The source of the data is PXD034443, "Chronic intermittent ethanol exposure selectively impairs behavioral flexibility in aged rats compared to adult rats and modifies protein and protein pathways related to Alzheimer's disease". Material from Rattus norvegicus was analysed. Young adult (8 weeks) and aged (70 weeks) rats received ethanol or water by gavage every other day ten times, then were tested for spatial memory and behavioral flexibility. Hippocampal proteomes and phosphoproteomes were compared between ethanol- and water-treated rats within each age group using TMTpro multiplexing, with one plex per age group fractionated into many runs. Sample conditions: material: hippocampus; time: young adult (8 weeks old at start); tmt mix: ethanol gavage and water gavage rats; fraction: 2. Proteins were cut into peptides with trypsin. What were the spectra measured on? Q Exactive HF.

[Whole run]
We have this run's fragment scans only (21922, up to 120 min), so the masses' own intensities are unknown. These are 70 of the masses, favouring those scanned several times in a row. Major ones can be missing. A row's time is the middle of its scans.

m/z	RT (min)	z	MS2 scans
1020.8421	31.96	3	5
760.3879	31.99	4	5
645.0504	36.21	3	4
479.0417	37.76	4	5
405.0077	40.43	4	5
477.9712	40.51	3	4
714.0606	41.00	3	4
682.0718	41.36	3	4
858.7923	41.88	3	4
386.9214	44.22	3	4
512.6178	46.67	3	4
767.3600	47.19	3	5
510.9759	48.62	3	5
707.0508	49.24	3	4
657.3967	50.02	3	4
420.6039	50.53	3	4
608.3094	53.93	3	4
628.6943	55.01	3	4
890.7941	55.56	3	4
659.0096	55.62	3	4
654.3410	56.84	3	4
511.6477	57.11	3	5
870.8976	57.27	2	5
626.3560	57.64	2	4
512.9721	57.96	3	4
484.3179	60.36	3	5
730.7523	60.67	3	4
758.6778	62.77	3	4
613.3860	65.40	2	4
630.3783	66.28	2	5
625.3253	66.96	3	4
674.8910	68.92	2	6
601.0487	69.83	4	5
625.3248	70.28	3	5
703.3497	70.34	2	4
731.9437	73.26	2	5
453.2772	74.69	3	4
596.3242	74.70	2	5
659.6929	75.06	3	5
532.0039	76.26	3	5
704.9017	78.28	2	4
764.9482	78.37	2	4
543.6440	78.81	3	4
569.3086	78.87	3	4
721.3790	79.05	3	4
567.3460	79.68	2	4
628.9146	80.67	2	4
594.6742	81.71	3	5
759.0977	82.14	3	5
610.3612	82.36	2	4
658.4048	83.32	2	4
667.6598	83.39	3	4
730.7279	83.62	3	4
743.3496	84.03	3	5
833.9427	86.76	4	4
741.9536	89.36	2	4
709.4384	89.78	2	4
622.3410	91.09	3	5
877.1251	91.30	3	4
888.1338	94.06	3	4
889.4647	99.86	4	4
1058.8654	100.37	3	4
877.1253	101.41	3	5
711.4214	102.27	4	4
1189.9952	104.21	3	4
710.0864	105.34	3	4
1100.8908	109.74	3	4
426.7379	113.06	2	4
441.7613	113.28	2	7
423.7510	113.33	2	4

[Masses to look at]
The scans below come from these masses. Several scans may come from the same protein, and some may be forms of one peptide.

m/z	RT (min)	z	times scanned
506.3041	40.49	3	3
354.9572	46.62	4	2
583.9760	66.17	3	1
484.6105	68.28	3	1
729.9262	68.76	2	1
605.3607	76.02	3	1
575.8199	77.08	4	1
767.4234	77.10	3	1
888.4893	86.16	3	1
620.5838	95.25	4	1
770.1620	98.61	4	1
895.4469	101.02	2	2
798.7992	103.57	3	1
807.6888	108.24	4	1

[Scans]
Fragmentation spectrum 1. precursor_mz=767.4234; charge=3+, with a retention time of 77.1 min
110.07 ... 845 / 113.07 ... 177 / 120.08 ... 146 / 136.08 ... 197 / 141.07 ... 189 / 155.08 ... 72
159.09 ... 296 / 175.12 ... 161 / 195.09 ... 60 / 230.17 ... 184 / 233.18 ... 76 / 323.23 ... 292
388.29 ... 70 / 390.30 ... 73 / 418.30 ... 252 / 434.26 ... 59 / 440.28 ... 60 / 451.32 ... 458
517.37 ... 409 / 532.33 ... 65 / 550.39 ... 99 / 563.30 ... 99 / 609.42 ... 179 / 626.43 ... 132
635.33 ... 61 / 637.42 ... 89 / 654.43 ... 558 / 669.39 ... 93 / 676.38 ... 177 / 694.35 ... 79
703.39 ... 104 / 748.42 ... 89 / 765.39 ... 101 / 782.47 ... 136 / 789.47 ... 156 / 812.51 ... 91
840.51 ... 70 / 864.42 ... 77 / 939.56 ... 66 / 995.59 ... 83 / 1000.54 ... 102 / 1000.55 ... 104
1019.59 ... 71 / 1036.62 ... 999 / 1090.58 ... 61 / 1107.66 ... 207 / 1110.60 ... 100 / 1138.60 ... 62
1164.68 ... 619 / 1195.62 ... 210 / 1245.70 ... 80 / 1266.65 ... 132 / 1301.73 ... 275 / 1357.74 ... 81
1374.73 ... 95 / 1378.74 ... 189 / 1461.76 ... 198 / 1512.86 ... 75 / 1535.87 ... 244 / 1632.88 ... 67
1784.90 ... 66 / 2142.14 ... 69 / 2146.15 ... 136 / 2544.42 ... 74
Annotated peaks: imm H at 110.07; imm W at 159.09; y1 at 175.12; a1 at 390.30; b1 at 418.30; b2 at 517.37; y4 at 532.33; a3 at 626.43; PGVIHM internal at 635.33; b3 at 654.43; y5 at 669.39; y6 at 782.47; a4 at 812.51; b4 at 840.51; b5 at 1000.54
Suggested sequence: (tmtpro)-LVHWC(cam)HGAPGVIHMLLR
Probability: 99%
From: LanC like glutathione S-transferase 2 (Lancl2, A0ABK0LJ32)

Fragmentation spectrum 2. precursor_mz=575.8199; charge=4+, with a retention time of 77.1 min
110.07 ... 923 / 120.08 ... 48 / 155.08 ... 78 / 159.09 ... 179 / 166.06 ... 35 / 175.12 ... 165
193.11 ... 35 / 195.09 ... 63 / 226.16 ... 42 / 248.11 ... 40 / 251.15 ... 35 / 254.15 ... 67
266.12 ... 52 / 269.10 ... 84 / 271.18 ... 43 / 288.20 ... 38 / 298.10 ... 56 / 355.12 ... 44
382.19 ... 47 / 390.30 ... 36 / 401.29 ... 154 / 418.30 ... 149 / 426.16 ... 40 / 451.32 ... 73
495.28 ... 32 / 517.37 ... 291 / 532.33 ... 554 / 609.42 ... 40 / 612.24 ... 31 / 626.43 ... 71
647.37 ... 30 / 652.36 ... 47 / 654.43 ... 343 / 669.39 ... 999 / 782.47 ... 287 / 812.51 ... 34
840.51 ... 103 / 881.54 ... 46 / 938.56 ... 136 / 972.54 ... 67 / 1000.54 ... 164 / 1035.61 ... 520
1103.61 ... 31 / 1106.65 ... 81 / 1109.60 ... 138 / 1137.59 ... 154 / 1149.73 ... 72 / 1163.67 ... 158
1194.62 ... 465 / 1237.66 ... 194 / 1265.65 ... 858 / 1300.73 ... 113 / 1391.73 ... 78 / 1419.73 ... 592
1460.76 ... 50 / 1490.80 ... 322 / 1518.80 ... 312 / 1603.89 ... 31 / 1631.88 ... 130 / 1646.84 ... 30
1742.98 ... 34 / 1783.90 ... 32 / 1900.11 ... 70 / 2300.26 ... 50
The same neutral mass as scan 1, at another charge and at about the same time. Shared peaks include scan 1's b2, b3, b4, b5, y1, y4, y5 and y6.
Annotated peaks: imm H at 110.07; PG internal at 155.08; imm W at 159.09; y1 at 175.12; HG internal at 195.09; IH internal at 251.15; PGV internal at 254.15; HGA internal at 266.12; HM internal at 269.10; y2-NH3 at 271.18; y2 at 288.20; C(cam)H internal at 298.10; C(cam)HG internal at 355.12; IHM internal at 382.19; a1 at 390.30; y3 at 401.29; b1 at 418.30; C(cam)HGA internal at 426.16; IHML internal at 495.28; b2 at 517.37; y4 at 532.33; a3 at 626.43; y5-NH3 at 652.36; b3 at 654.43; y5 at 669.39; y6 at 782.47; a4 at 812.51; b4 at 840.51; y7 at 881.54; y8 at 938.56; a5 at 972.54; b5 at 1000.54; y9 at 1035.61; y10 at 1106.65; a6 at 1109.60; b6 at 1137.59; y11 at 1163.67; b7 at 1194.62; a8 at 1237.66; b8 at 1265.65; y12 at 1300.73; a10 at 1391.73; b10 at 1419.73; y13 at 1460.76; a11 at 1490.80; b11 at 1518.80; a12 at 1603.89; b12 at 1631.88; y14 at 1646.84; y15 at 1783.90; prec at 2300.26
Suggested sequence: (tmtpro)-LVHWC(cam)HGAPGVIHMLLR
Probability: 99%
From: LanC like glutathione S-transferase 2 (Lancl2, A0ABK0LJ32)

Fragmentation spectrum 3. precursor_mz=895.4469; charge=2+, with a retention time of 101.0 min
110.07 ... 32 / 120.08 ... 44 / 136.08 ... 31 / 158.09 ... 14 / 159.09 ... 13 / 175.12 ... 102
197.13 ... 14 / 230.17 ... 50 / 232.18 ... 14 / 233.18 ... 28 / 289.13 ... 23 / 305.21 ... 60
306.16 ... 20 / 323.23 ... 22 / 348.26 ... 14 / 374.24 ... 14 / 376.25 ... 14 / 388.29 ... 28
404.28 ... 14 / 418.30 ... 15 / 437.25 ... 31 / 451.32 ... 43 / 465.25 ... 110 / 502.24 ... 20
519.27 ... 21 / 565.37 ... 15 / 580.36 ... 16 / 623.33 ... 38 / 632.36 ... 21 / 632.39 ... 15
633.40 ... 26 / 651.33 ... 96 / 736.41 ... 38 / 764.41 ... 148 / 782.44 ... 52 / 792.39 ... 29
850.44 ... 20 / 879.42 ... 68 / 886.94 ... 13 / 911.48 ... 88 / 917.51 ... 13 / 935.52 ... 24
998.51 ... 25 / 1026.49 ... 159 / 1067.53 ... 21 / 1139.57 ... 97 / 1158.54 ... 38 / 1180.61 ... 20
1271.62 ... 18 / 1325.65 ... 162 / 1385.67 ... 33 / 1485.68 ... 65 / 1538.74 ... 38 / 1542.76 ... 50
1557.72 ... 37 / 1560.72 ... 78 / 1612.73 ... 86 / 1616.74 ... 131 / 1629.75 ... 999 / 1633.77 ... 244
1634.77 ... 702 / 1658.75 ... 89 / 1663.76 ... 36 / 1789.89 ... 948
Annotated peaks: imm F at 120.08; y1-NH3 at 158.09; imm W at 159.09; y1 at 175.12; y2-NH3 at 289.13; tag ion at 305.21; y2 at 306.16; a1 at 437.25; b1 at 465.25; y4-NH3 at 502.24; y4 at 519.27; a2 at 623.33; y5 at 632.36; b2 at 651.33; a3 at 736.41; b3 at 764.41; y6 at 792.39; y7 at 879.42; b4 at 911.48; b5 at 998.51; y8 at 1026.49; y9 at 1139.57; b6 at 1158.54; b7 at 1271.62; y10 at 1325.65; b8 at 1385.67; prec at 1789.89
Suggested sequence: (tmtpro)-C(cam)WIFSC(cam)LNVMR
Probability: 99%
From: Bleomycin hydrolase (Blmh, P70645)

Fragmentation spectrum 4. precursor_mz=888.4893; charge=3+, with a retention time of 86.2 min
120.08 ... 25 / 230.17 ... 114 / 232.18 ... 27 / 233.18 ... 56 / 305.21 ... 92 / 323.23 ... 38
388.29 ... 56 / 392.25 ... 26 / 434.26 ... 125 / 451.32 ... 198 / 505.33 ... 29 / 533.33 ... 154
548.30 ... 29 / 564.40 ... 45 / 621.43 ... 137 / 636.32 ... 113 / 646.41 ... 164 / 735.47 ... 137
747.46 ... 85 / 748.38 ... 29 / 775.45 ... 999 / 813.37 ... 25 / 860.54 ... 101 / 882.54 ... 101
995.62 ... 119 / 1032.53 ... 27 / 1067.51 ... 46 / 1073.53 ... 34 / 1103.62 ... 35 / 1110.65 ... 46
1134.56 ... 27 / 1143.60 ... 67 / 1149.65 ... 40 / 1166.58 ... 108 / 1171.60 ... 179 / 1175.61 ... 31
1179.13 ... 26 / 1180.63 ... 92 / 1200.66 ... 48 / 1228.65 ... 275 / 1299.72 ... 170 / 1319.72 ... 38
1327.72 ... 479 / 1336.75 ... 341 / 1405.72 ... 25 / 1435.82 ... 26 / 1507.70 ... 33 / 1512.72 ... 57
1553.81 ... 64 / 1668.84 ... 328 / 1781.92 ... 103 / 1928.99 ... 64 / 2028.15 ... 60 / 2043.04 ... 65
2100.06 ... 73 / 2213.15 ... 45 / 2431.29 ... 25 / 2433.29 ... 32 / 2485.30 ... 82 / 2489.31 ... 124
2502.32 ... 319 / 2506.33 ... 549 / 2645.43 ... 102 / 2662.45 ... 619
Annotated peaks: imm F at 120.08; tag ion at 305.21; b1 at 392.25; y1 at 451.32; y2 at 564.40; y3 at 621.43; b3 at 636.32; y4 at 735.47; y5 at 882.54; y6 at 995.62; y7 at 1110.65; a5 at 1200.66; b5 at 1228.65; a6 at 1299.72; y9-NH3 at 1319.72; b6 at 1327.72; y9 at 1336.75; y10 at 1435.82; b8 at 1553.81; b9 at 1668.84; b10 at 1781.92; b11 at 1928.99; y12 at 2028.15; b12 at 2043.04; b13 at 2100.06; b14 at 2213.15
Suggested sequence: (tmtpro)-SEDC(cam)K(tmtpro)VPEDLFNGLK(tmtpro)
Probability: 99%
From: Tetratricopeptide repeat domain 1 (Ttc1, A0ABK0LFF9)

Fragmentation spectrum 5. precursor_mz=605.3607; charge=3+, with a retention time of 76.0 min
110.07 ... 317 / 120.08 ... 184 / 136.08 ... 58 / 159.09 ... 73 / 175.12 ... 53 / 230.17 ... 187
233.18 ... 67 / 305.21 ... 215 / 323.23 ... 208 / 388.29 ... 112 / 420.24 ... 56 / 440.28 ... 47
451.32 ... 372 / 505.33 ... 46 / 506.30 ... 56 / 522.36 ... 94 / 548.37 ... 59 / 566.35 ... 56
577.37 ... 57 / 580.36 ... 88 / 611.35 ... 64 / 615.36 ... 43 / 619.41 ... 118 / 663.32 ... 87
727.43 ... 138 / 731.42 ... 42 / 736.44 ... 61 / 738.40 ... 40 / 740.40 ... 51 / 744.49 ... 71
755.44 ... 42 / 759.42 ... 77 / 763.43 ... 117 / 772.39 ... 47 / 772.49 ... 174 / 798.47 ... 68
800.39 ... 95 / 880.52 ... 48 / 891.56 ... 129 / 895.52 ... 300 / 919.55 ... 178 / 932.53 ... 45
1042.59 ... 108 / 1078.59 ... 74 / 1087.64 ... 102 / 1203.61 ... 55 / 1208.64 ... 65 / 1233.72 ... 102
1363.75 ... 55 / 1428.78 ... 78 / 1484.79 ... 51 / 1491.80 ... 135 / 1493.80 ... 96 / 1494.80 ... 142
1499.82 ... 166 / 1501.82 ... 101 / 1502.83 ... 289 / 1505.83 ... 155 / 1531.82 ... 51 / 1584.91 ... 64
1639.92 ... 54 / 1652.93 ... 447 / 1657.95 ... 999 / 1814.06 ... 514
Annotated peaks: nothing assigned
Suggested sequence: unidentified

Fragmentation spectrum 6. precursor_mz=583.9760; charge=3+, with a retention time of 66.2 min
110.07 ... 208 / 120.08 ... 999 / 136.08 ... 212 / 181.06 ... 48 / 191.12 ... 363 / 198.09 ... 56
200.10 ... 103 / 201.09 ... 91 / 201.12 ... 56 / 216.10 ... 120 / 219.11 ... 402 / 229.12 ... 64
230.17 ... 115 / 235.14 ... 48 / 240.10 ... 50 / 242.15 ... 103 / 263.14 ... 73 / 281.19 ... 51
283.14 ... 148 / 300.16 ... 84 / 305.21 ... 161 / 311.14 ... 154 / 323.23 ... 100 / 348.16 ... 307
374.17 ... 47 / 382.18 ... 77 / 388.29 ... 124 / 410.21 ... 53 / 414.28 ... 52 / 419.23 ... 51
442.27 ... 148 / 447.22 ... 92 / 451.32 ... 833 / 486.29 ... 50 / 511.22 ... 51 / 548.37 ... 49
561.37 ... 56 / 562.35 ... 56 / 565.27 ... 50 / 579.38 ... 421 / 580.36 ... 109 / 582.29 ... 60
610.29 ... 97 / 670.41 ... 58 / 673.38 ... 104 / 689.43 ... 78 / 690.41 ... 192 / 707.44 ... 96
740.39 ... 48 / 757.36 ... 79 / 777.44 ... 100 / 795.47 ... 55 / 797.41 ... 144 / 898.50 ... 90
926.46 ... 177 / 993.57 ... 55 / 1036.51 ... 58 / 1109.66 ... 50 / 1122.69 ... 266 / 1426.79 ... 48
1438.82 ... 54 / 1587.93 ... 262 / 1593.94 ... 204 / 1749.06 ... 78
Annotated peaks: imm F at 120.08; imm Y at 136.08; a2 at 191.12; QS-H2O internal at 198.09; AQ internal at 200.10; AE internal at 201.09; EV-CO internal at 201.12; QS internal at 216.10; b2 at 219.11; EV internal at 229.12; VY-CO internal at 235.14; VY internal at 263.14; YF-CO internal at 283.14; AEV internal at 300.16; tag ion at 305.21; YF internal at 311.14; b3 at 348.16; YFA internal at 382.18; VYF internal at 410.21; a4 at 419.23; b4 at 447.22; y1 at 451.32; y2-H2O at 561.37; y2-NH3 at 562.35; y2 at 579.38; a5 at 582.29; b5 at 610.29; y3-H2O at 689.43; y3-NH3 at 690.41; y3 at 707.44; b6 at 757.36; y4-NH3 at 777.44; y6 at 993.57
Suggested sequence: FAEVYFAQSQQK(tmtpro)
Probability: 99%
From: Malectin (Mlec, Q5FVQ4)

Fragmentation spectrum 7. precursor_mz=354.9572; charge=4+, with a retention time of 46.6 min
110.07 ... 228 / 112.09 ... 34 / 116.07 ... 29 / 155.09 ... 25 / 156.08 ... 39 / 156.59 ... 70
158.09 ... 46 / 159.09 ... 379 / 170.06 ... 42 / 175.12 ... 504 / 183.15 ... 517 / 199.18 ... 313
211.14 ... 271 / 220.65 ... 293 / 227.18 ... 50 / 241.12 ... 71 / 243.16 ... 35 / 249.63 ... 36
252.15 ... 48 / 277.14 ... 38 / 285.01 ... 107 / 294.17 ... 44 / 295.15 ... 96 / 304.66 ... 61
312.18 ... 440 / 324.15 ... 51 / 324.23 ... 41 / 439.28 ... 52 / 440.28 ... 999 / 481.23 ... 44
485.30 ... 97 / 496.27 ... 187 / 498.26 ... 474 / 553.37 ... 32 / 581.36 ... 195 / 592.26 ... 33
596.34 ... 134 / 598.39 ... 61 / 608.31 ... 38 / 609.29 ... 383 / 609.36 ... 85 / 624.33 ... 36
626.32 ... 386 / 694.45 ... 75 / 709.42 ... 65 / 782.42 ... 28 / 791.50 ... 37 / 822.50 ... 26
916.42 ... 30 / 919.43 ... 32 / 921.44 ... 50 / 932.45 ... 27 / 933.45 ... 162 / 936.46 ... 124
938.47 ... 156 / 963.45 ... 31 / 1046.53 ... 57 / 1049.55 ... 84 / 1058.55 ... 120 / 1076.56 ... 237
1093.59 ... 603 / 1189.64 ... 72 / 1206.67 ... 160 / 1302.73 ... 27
Annotated peaks: imm H at 110.07; imm R-NH3 at 112.09; y2^2 at 156.59; y1-NH3 at 158.09; imm W at 159.09; y1 at 175.12; y3-NH3^2 at 241.12; y3^2 at 249.63; y2-H2O at 294.17; y2-NH3 at 295.15; y2 at 312.18; y3-NH3 at 481.23; y3 at 498.26; y4-H2O at 608.31; y4-NH3 at 609.29; y4 at 626.32; b4 at 791.50
Suggested sequence: (tmtpro)-PLLYQWHR
Probability: 99%
From: LanC like glutathione S-transferase 2 (Lancl2, A0ABK0LJ32)

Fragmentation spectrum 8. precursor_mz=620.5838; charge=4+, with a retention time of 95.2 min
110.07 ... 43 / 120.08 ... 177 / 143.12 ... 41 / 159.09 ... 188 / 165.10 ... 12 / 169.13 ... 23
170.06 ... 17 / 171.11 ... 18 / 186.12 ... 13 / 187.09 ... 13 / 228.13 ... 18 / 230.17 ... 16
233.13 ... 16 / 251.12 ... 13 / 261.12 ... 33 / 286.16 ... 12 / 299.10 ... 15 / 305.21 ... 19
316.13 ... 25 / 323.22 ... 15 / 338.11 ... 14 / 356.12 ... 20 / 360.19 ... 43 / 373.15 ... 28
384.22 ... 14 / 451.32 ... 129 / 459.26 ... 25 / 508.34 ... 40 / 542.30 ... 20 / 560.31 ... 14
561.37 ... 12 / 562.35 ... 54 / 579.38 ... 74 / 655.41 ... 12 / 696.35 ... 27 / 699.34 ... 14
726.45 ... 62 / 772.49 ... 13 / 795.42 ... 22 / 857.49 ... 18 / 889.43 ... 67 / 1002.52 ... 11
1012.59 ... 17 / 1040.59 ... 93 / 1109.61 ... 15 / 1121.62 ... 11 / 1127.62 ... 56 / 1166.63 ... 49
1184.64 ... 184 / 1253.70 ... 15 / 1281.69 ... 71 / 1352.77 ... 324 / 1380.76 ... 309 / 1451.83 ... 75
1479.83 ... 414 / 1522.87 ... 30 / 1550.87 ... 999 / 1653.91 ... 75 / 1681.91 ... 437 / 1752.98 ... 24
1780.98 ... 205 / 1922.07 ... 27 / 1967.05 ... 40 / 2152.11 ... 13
Annotated peaks: nothing assigned
Suggested sequence: not identified

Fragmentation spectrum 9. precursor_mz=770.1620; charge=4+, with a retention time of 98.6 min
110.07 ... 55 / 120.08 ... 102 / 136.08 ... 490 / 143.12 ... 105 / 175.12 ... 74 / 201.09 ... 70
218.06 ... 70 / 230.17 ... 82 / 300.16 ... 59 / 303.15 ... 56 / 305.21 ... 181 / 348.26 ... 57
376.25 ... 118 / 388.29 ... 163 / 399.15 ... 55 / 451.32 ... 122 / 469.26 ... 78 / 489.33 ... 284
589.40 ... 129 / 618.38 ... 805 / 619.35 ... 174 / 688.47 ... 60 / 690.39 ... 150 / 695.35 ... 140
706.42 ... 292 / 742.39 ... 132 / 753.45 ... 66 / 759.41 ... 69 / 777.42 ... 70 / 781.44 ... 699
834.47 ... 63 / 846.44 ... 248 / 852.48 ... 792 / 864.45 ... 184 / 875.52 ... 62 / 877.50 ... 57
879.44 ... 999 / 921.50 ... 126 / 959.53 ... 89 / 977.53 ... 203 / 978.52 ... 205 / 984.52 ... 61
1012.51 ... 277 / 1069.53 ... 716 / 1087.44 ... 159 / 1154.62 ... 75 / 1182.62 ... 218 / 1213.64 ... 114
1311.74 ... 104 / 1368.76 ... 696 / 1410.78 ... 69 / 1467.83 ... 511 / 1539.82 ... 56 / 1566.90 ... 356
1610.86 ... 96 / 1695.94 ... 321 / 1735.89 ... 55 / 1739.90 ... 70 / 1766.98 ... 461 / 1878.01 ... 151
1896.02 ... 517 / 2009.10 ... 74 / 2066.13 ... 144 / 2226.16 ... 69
Annotated peaks: imm F at 120.08; imm Y at 136.08; y1 at 175.12; EA internal at 201.09; C(cam)G internal at 218.06; GIE internal at 300.16; tag ion at 305.21; a1 at 348.26; b1 at 376.25; y3 at 469.26; b2 at 489.33; VGK(tmtpro) internal at 589.40; b3 at 618.38; VVGK(tmtpro) internal at 688.47; y5 at 695.35; a4 at 753.45; b4 at 781.44; b5-H2O at 834.47; b5 at 852.48; y7 at 879.44; a6 at 984.52; b6 at 1012.51; b7 at 1069.53; a8 at 1154.62; b8 at 1182.62; y8 at 1311.74; y9 at 1368.76; y10 at 1467.83; y11 at 1566.90; y12 at 1695.94; y13 at 1766.98; y14-H2O at 1878.01; y14 at 1896.02; y15 at 2009.10; y16 at 2066.13; y17 at 2226.16
Suggested sequence: (tmtpro)-ALEYAC(cam)GIEAEVVGK(tmtpro)PSPEFFR
Probability: 99%
From: Phospholysine phosphohistidine inorganic pyrophosphate phosphatase (Lhpp, Q5I0D5)

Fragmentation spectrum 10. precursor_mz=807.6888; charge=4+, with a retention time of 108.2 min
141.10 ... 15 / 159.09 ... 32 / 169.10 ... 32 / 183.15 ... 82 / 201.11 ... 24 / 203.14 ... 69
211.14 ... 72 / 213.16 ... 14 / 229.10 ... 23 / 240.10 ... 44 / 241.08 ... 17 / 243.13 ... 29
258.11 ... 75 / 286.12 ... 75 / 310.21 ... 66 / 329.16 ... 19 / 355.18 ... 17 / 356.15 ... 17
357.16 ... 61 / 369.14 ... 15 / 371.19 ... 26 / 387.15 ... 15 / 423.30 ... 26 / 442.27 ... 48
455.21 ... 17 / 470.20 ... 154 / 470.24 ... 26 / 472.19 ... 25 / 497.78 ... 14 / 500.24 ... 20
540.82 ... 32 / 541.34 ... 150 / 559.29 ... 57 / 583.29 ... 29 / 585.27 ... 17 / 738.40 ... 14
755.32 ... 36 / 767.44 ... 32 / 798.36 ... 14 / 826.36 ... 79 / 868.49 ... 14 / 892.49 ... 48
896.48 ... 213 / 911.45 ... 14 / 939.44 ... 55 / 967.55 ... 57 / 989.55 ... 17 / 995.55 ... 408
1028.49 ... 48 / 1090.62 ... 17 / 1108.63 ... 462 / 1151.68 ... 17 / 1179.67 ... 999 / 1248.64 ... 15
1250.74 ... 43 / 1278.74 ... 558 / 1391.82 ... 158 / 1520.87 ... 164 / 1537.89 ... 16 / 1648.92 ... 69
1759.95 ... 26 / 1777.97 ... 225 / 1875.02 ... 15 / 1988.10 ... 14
Annotated peaks: PA-CO internal at 141.10; imm W at 159.09; PA internal at 169.10; PI-CO internal at 183.15; PM-CO internal at 201.11; y2 at 203.14; PI internal at 211.14; VL internal at 213.16; PM internal at 229.10; EQ-H2O internal at 240.10; LE internal at 243.13; EQ internal at 258.11; PMG internal at 286.12; PIV internal at 310.21; PAW internal at 355.18; PEE internal at 356.15; PMGA internal at 357.16; EQE-H2O internal at 369.14; LEQ internal at 371.19; EQE internal at 387.15; PIVL internal at 423.30; b1 at 442.27; VPEE internal at 455.21; PAWD internal at 470.20; PMGAL internal at 470.24; LEQE internal at 500.24; b2 at 541.34; y6 at 559.29; b4 at 767.44; a5 at 868.49; b5 at 896.48; a6 at 967.55; b6 at 995.55; y10 at 1028.49; b7-H2O at 1090.62; b7 at 1108.63; a8 at 1151.68; b8 at 1179.67; a9 at 1250.74; b9 at 1278.74; b10 at 1391.82; b11 at 1520.87; b12 at 1648.92; b13-H2O at 1759.95; b13 at 1777.97; b14 at 1875.02; b15 at 1988.10
Suggested sequence: (tmtpro)-HVPEEVLAVLEQEPIVLPAWDPMGALA
Probability: 99%
From: Bleomycin hydrolase (Blmh, P70645)

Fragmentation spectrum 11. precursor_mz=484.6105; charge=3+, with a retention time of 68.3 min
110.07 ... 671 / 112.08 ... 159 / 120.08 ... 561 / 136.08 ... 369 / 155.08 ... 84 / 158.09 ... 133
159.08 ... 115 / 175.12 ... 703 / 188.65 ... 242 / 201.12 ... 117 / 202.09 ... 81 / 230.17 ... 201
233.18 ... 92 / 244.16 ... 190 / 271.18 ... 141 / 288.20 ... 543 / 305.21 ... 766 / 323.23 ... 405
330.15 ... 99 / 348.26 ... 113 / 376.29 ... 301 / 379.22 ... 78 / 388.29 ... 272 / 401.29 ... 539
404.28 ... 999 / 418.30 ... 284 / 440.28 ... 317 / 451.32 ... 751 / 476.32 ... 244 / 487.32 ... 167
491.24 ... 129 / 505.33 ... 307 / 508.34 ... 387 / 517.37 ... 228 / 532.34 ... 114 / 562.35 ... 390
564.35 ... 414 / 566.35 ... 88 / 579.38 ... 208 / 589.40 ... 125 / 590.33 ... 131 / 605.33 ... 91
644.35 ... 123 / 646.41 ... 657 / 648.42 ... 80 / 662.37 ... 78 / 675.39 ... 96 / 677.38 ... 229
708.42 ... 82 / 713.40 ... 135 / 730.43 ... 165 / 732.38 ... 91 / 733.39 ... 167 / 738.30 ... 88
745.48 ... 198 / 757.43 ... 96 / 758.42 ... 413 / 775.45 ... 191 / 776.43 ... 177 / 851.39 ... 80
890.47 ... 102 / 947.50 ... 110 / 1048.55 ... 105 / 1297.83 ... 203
Annotated peaks: imm Y at 136.08; y1-NH3 at 158.09; y1 at 175.12; y2-NH3 at 271.18; y2 at 288.20; tag ion at 305.21; a1 at 376.29; y6-H2O^2 at 379.22; y3 at 401.29; b1 at 404.28; b2-H2O at 487.32; b2 at 505.33; b3 at 562.35; y4 at 564.35; b4 at 677.38; y6-H2O at 757.43; y6-NH3 at 758.42; y6 at 775.45; y7 at 890.47; y8 at 947.50; y9 at 1048.55
Suggested sequence: (tmtpro)-VTGDQT(-h2o)YLLR
Probability: 90%
From: LanC like glutathione S-transferase 2 (Lancl2, A0ABK0LJ32)

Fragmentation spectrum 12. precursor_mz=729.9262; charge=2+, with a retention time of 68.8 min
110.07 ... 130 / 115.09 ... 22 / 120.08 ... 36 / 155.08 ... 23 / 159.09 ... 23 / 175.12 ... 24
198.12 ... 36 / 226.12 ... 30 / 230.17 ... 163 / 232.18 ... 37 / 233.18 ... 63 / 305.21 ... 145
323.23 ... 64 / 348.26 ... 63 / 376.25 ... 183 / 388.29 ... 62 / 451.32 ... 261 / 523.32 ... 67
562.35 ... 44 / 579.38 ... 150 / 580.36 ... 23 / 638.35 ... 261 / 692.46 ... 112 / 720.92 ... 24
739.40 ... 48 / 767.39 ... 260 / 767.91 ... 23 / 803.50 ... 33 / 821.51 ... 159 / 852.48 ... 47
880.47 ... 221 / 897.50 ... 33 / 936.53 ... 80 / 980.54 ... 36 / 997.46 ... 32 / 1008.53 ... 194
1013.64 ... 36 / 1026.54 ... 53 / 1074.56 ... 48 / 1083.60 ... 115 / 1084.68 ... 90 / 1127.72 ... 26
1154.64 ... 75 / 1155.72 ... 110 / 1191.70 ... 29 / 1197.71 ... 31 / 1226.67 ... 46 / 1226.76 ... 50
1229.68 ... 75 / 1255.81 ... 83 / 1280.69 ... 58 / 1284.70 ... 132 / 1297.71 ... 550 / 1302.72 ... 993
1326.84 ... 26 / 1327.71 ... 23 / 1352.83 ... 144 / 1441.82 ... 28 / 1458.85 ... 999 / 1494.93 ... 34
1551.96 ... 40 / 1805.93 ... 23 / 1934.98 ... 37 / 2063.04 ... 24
Annotated peaks: imm F at 120.08; tag ion at 305.21; a1 at 348.26; b1 at 376.25; y1 at 451.32; b2 at 523.32; y2-NH3 at 562.35; y2 at 579.38; b3 at 638.35; y3 at 692.46; prec-H2O^2 at 720.92; a4 at 739.40; b4 at 767.39; y4-H2O at 803.50; y4 at 821.51; a5 at 852.48; b5 at 880.47; y5 at 936.53; a6 at 980.54; b6 at 1008.53; y6 at 1083.60; prec at 1458.85
Suggested sequence: (tmtpro)-AFDELQK(tmtpro)
Probability: 99%
From: Cytoskeleton-associated protein 4 (Ckap4, D3ZH41)

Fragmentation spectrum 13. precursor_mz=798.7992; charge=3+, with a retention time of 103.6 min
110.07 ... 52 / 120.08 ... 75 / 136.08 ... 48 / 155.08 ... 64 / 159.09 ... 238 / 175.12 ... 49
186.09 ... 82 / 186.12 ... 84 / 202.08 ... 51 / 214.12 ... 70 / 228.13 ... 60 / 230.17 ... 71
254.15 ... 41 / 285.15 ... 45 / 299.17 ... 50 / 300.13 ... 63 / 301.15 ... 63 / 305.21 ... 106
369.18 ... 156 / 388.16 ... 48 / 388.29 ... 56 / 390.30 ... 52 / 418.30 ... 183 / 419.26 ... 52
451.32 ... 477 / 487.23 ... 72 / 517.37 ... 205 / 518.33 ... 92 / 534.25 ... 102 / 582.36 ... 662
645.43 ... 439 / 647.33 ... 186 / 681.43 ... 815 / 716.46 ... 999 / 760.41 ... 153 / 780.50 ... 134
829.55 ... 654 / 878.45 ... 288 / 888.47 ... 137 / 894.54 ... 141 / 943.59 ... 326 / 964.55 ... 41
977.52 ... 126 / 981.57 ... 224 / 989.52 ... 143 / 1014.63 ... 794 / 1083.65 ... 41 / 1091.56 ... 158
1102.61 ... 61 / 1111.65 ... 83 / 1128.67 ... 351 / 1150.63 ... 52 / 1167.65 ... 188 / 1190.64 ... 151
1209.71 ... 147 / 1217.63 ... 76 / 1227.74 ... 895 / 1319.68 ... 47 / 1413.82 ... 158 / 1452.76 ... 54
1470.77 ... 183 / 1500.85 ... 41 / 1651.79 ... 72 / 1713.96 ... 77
Annotated peaks: imm W at 159.09; NA internal at 186.09; NV-CO internal at 186.12; SN internal at 202.08; NV internal at 214.12; VQ internal at 228.13; ANV internal at 285.15; VQA internal at 299.17; NAN internal at 300.13; SNV internal at 301.15; tag ion at 305.21; WSN internal at 388.16; a1 at 390.30; b1 at 418.30; y1 at 451.32; NVWS internal at 487.23; b2 at 517.37; y2 at 582.36; b3 at 645.43; y3 at 681.43; b4 at 716.46; y4 at 780.50; b5 at 829.55; y5 at 894.54; b6 at 943.59; y6-NH3 at 964.55; y6 at 981.57; b7 at 1014.63; b8-NH3 at 1111.65; b8 at 1128.67; y7-NH3 at 1150.63; y7 at 1167.65; b9 at 1227.74; b10 at 1413.82; b11 at 1500.85; b13 at 1713.96
Suggested sequence: (tmtpro)-IVQALNANVWSNVVMK(tmtpro)
Probability: 99%
From: Alpha- and gamma-adaptin-binding protein p34 (Aagab, Q9R0Z7)

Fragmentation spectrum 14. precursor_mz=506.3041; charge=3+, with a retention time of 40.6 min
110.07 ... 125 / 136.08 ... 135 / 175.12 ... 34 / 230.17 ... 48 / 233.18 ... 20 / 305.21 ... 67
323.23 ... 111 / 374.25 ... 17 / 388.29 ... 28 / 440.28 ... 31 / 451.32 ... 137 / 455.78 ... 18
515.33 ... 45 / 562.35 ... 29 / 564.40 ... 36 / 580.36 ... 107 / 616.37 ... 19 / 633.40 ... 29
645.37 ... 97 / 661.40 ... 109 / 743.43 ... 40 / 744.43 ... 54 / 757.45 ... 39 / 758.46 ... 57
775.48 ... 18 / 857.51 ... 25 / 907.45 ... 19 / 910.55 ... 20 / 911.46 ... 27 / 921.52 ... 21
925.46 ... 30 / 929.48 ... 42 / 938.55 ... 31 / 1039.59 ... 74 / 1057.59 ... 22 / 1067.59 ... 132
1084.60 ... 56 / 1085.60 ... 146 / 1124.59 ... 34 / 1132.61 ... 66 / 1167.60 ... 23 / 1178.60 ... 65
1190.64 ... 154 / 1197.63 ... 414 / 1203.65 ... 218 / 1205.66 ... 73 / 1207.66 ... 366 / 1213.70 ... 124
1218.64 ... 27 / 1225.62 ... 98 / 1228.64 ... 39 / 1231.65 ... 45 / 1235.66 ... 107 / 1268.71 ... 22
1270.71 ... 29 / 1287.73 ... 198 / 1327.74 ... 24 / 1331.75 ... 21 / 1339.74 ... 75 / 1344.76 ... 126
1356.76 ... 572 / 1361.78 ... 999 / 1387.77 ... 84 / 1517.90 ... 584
Annotated peaks: imm Y at 136.08; tag ion at 305.21; y1 at 451.32; b2-NH3 at 515.33; y2-H2O at 562.35; y2 at 580.36; a3 at 633.40; b3 at 661.40; y3 at 743.43; b4-NH3 at 757.45
Suggested sequence: (tmtpro)-RAELYEK(tmtpro)
Probability: 90%
From: Tetratricopeptide repeat domain 1 (Ttc1, A0ABK0LFF9)

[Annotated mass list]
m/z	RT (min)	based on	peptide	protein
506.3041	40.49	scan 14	(tmtpro)-RAELYEK(tmtpro)	Ttc1
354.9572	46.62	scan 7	(tmtpro)-PLLYQWHR	Lancl2
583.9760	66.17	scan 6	FAEVYFAQSQQK(tmtpro)	Mlec
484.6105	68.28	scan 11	(tmtpro)-VTGDQT(-h2o)YLLR	Lancl2
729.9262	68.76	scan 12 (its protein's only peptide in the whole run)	(tmtpro)-AFDELQK(tmtpro)	Ckap4 (rests on one peptide)
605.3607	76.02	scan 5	unlabelled	-
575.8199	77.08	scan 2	(tmtpro)-LVHWC(cam)HGAPGVIHMLLR	Lancl2
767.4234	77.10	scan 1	(tmtpro)-LVHWC(cam)HGAPGVIHMLLR	Lancl2
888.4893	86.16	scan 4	(tmtpro)-SEDC(cam)K(tmtpro)VPEDLFNGLK(tmtpro)	Ttc1
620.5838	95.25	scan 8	unlabelled	-
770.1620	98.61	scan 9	(tmtpro)-ALEYAC(cam)GIEAEVVGK(tmtpro)PSPEFFR	Lhpp
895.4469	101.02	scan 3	(tmtpro)-C(cam)WIFSC(cam)LNVMR	Blmh
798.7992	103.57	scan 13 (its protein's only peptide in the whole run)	(tmtpro)-IVQALNANVWSNVVMK(tmtpro)	Aagab (rests on one peptide)
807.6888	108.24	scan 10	(tmtpro)-HVPEEVLAVLEQEPIVLPAWDPMGALA	Blmh

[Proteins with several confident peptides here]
- Scans 1, 2, 7 and 11: 3 peptides of LanC like glutathione S-transferase 2 (Lancl2, A0ABK0LJ32). These scans cover residues 183-192, 313-320 and 381-397 of its 514 residues.
- Scans 3 and 10: 2 peptides of Bleomycin hydrolase (Blmh, P70645). These scans cover residues 73-83 and 428-454 of its 454 residues.
- Scans 4 and 14: 2 peptides of Tetratricopeptide repeat domain 1 (Ttc1, A0ABK0LFF9). These scans cover residues 5-19 and 195-201 of its 323 residues.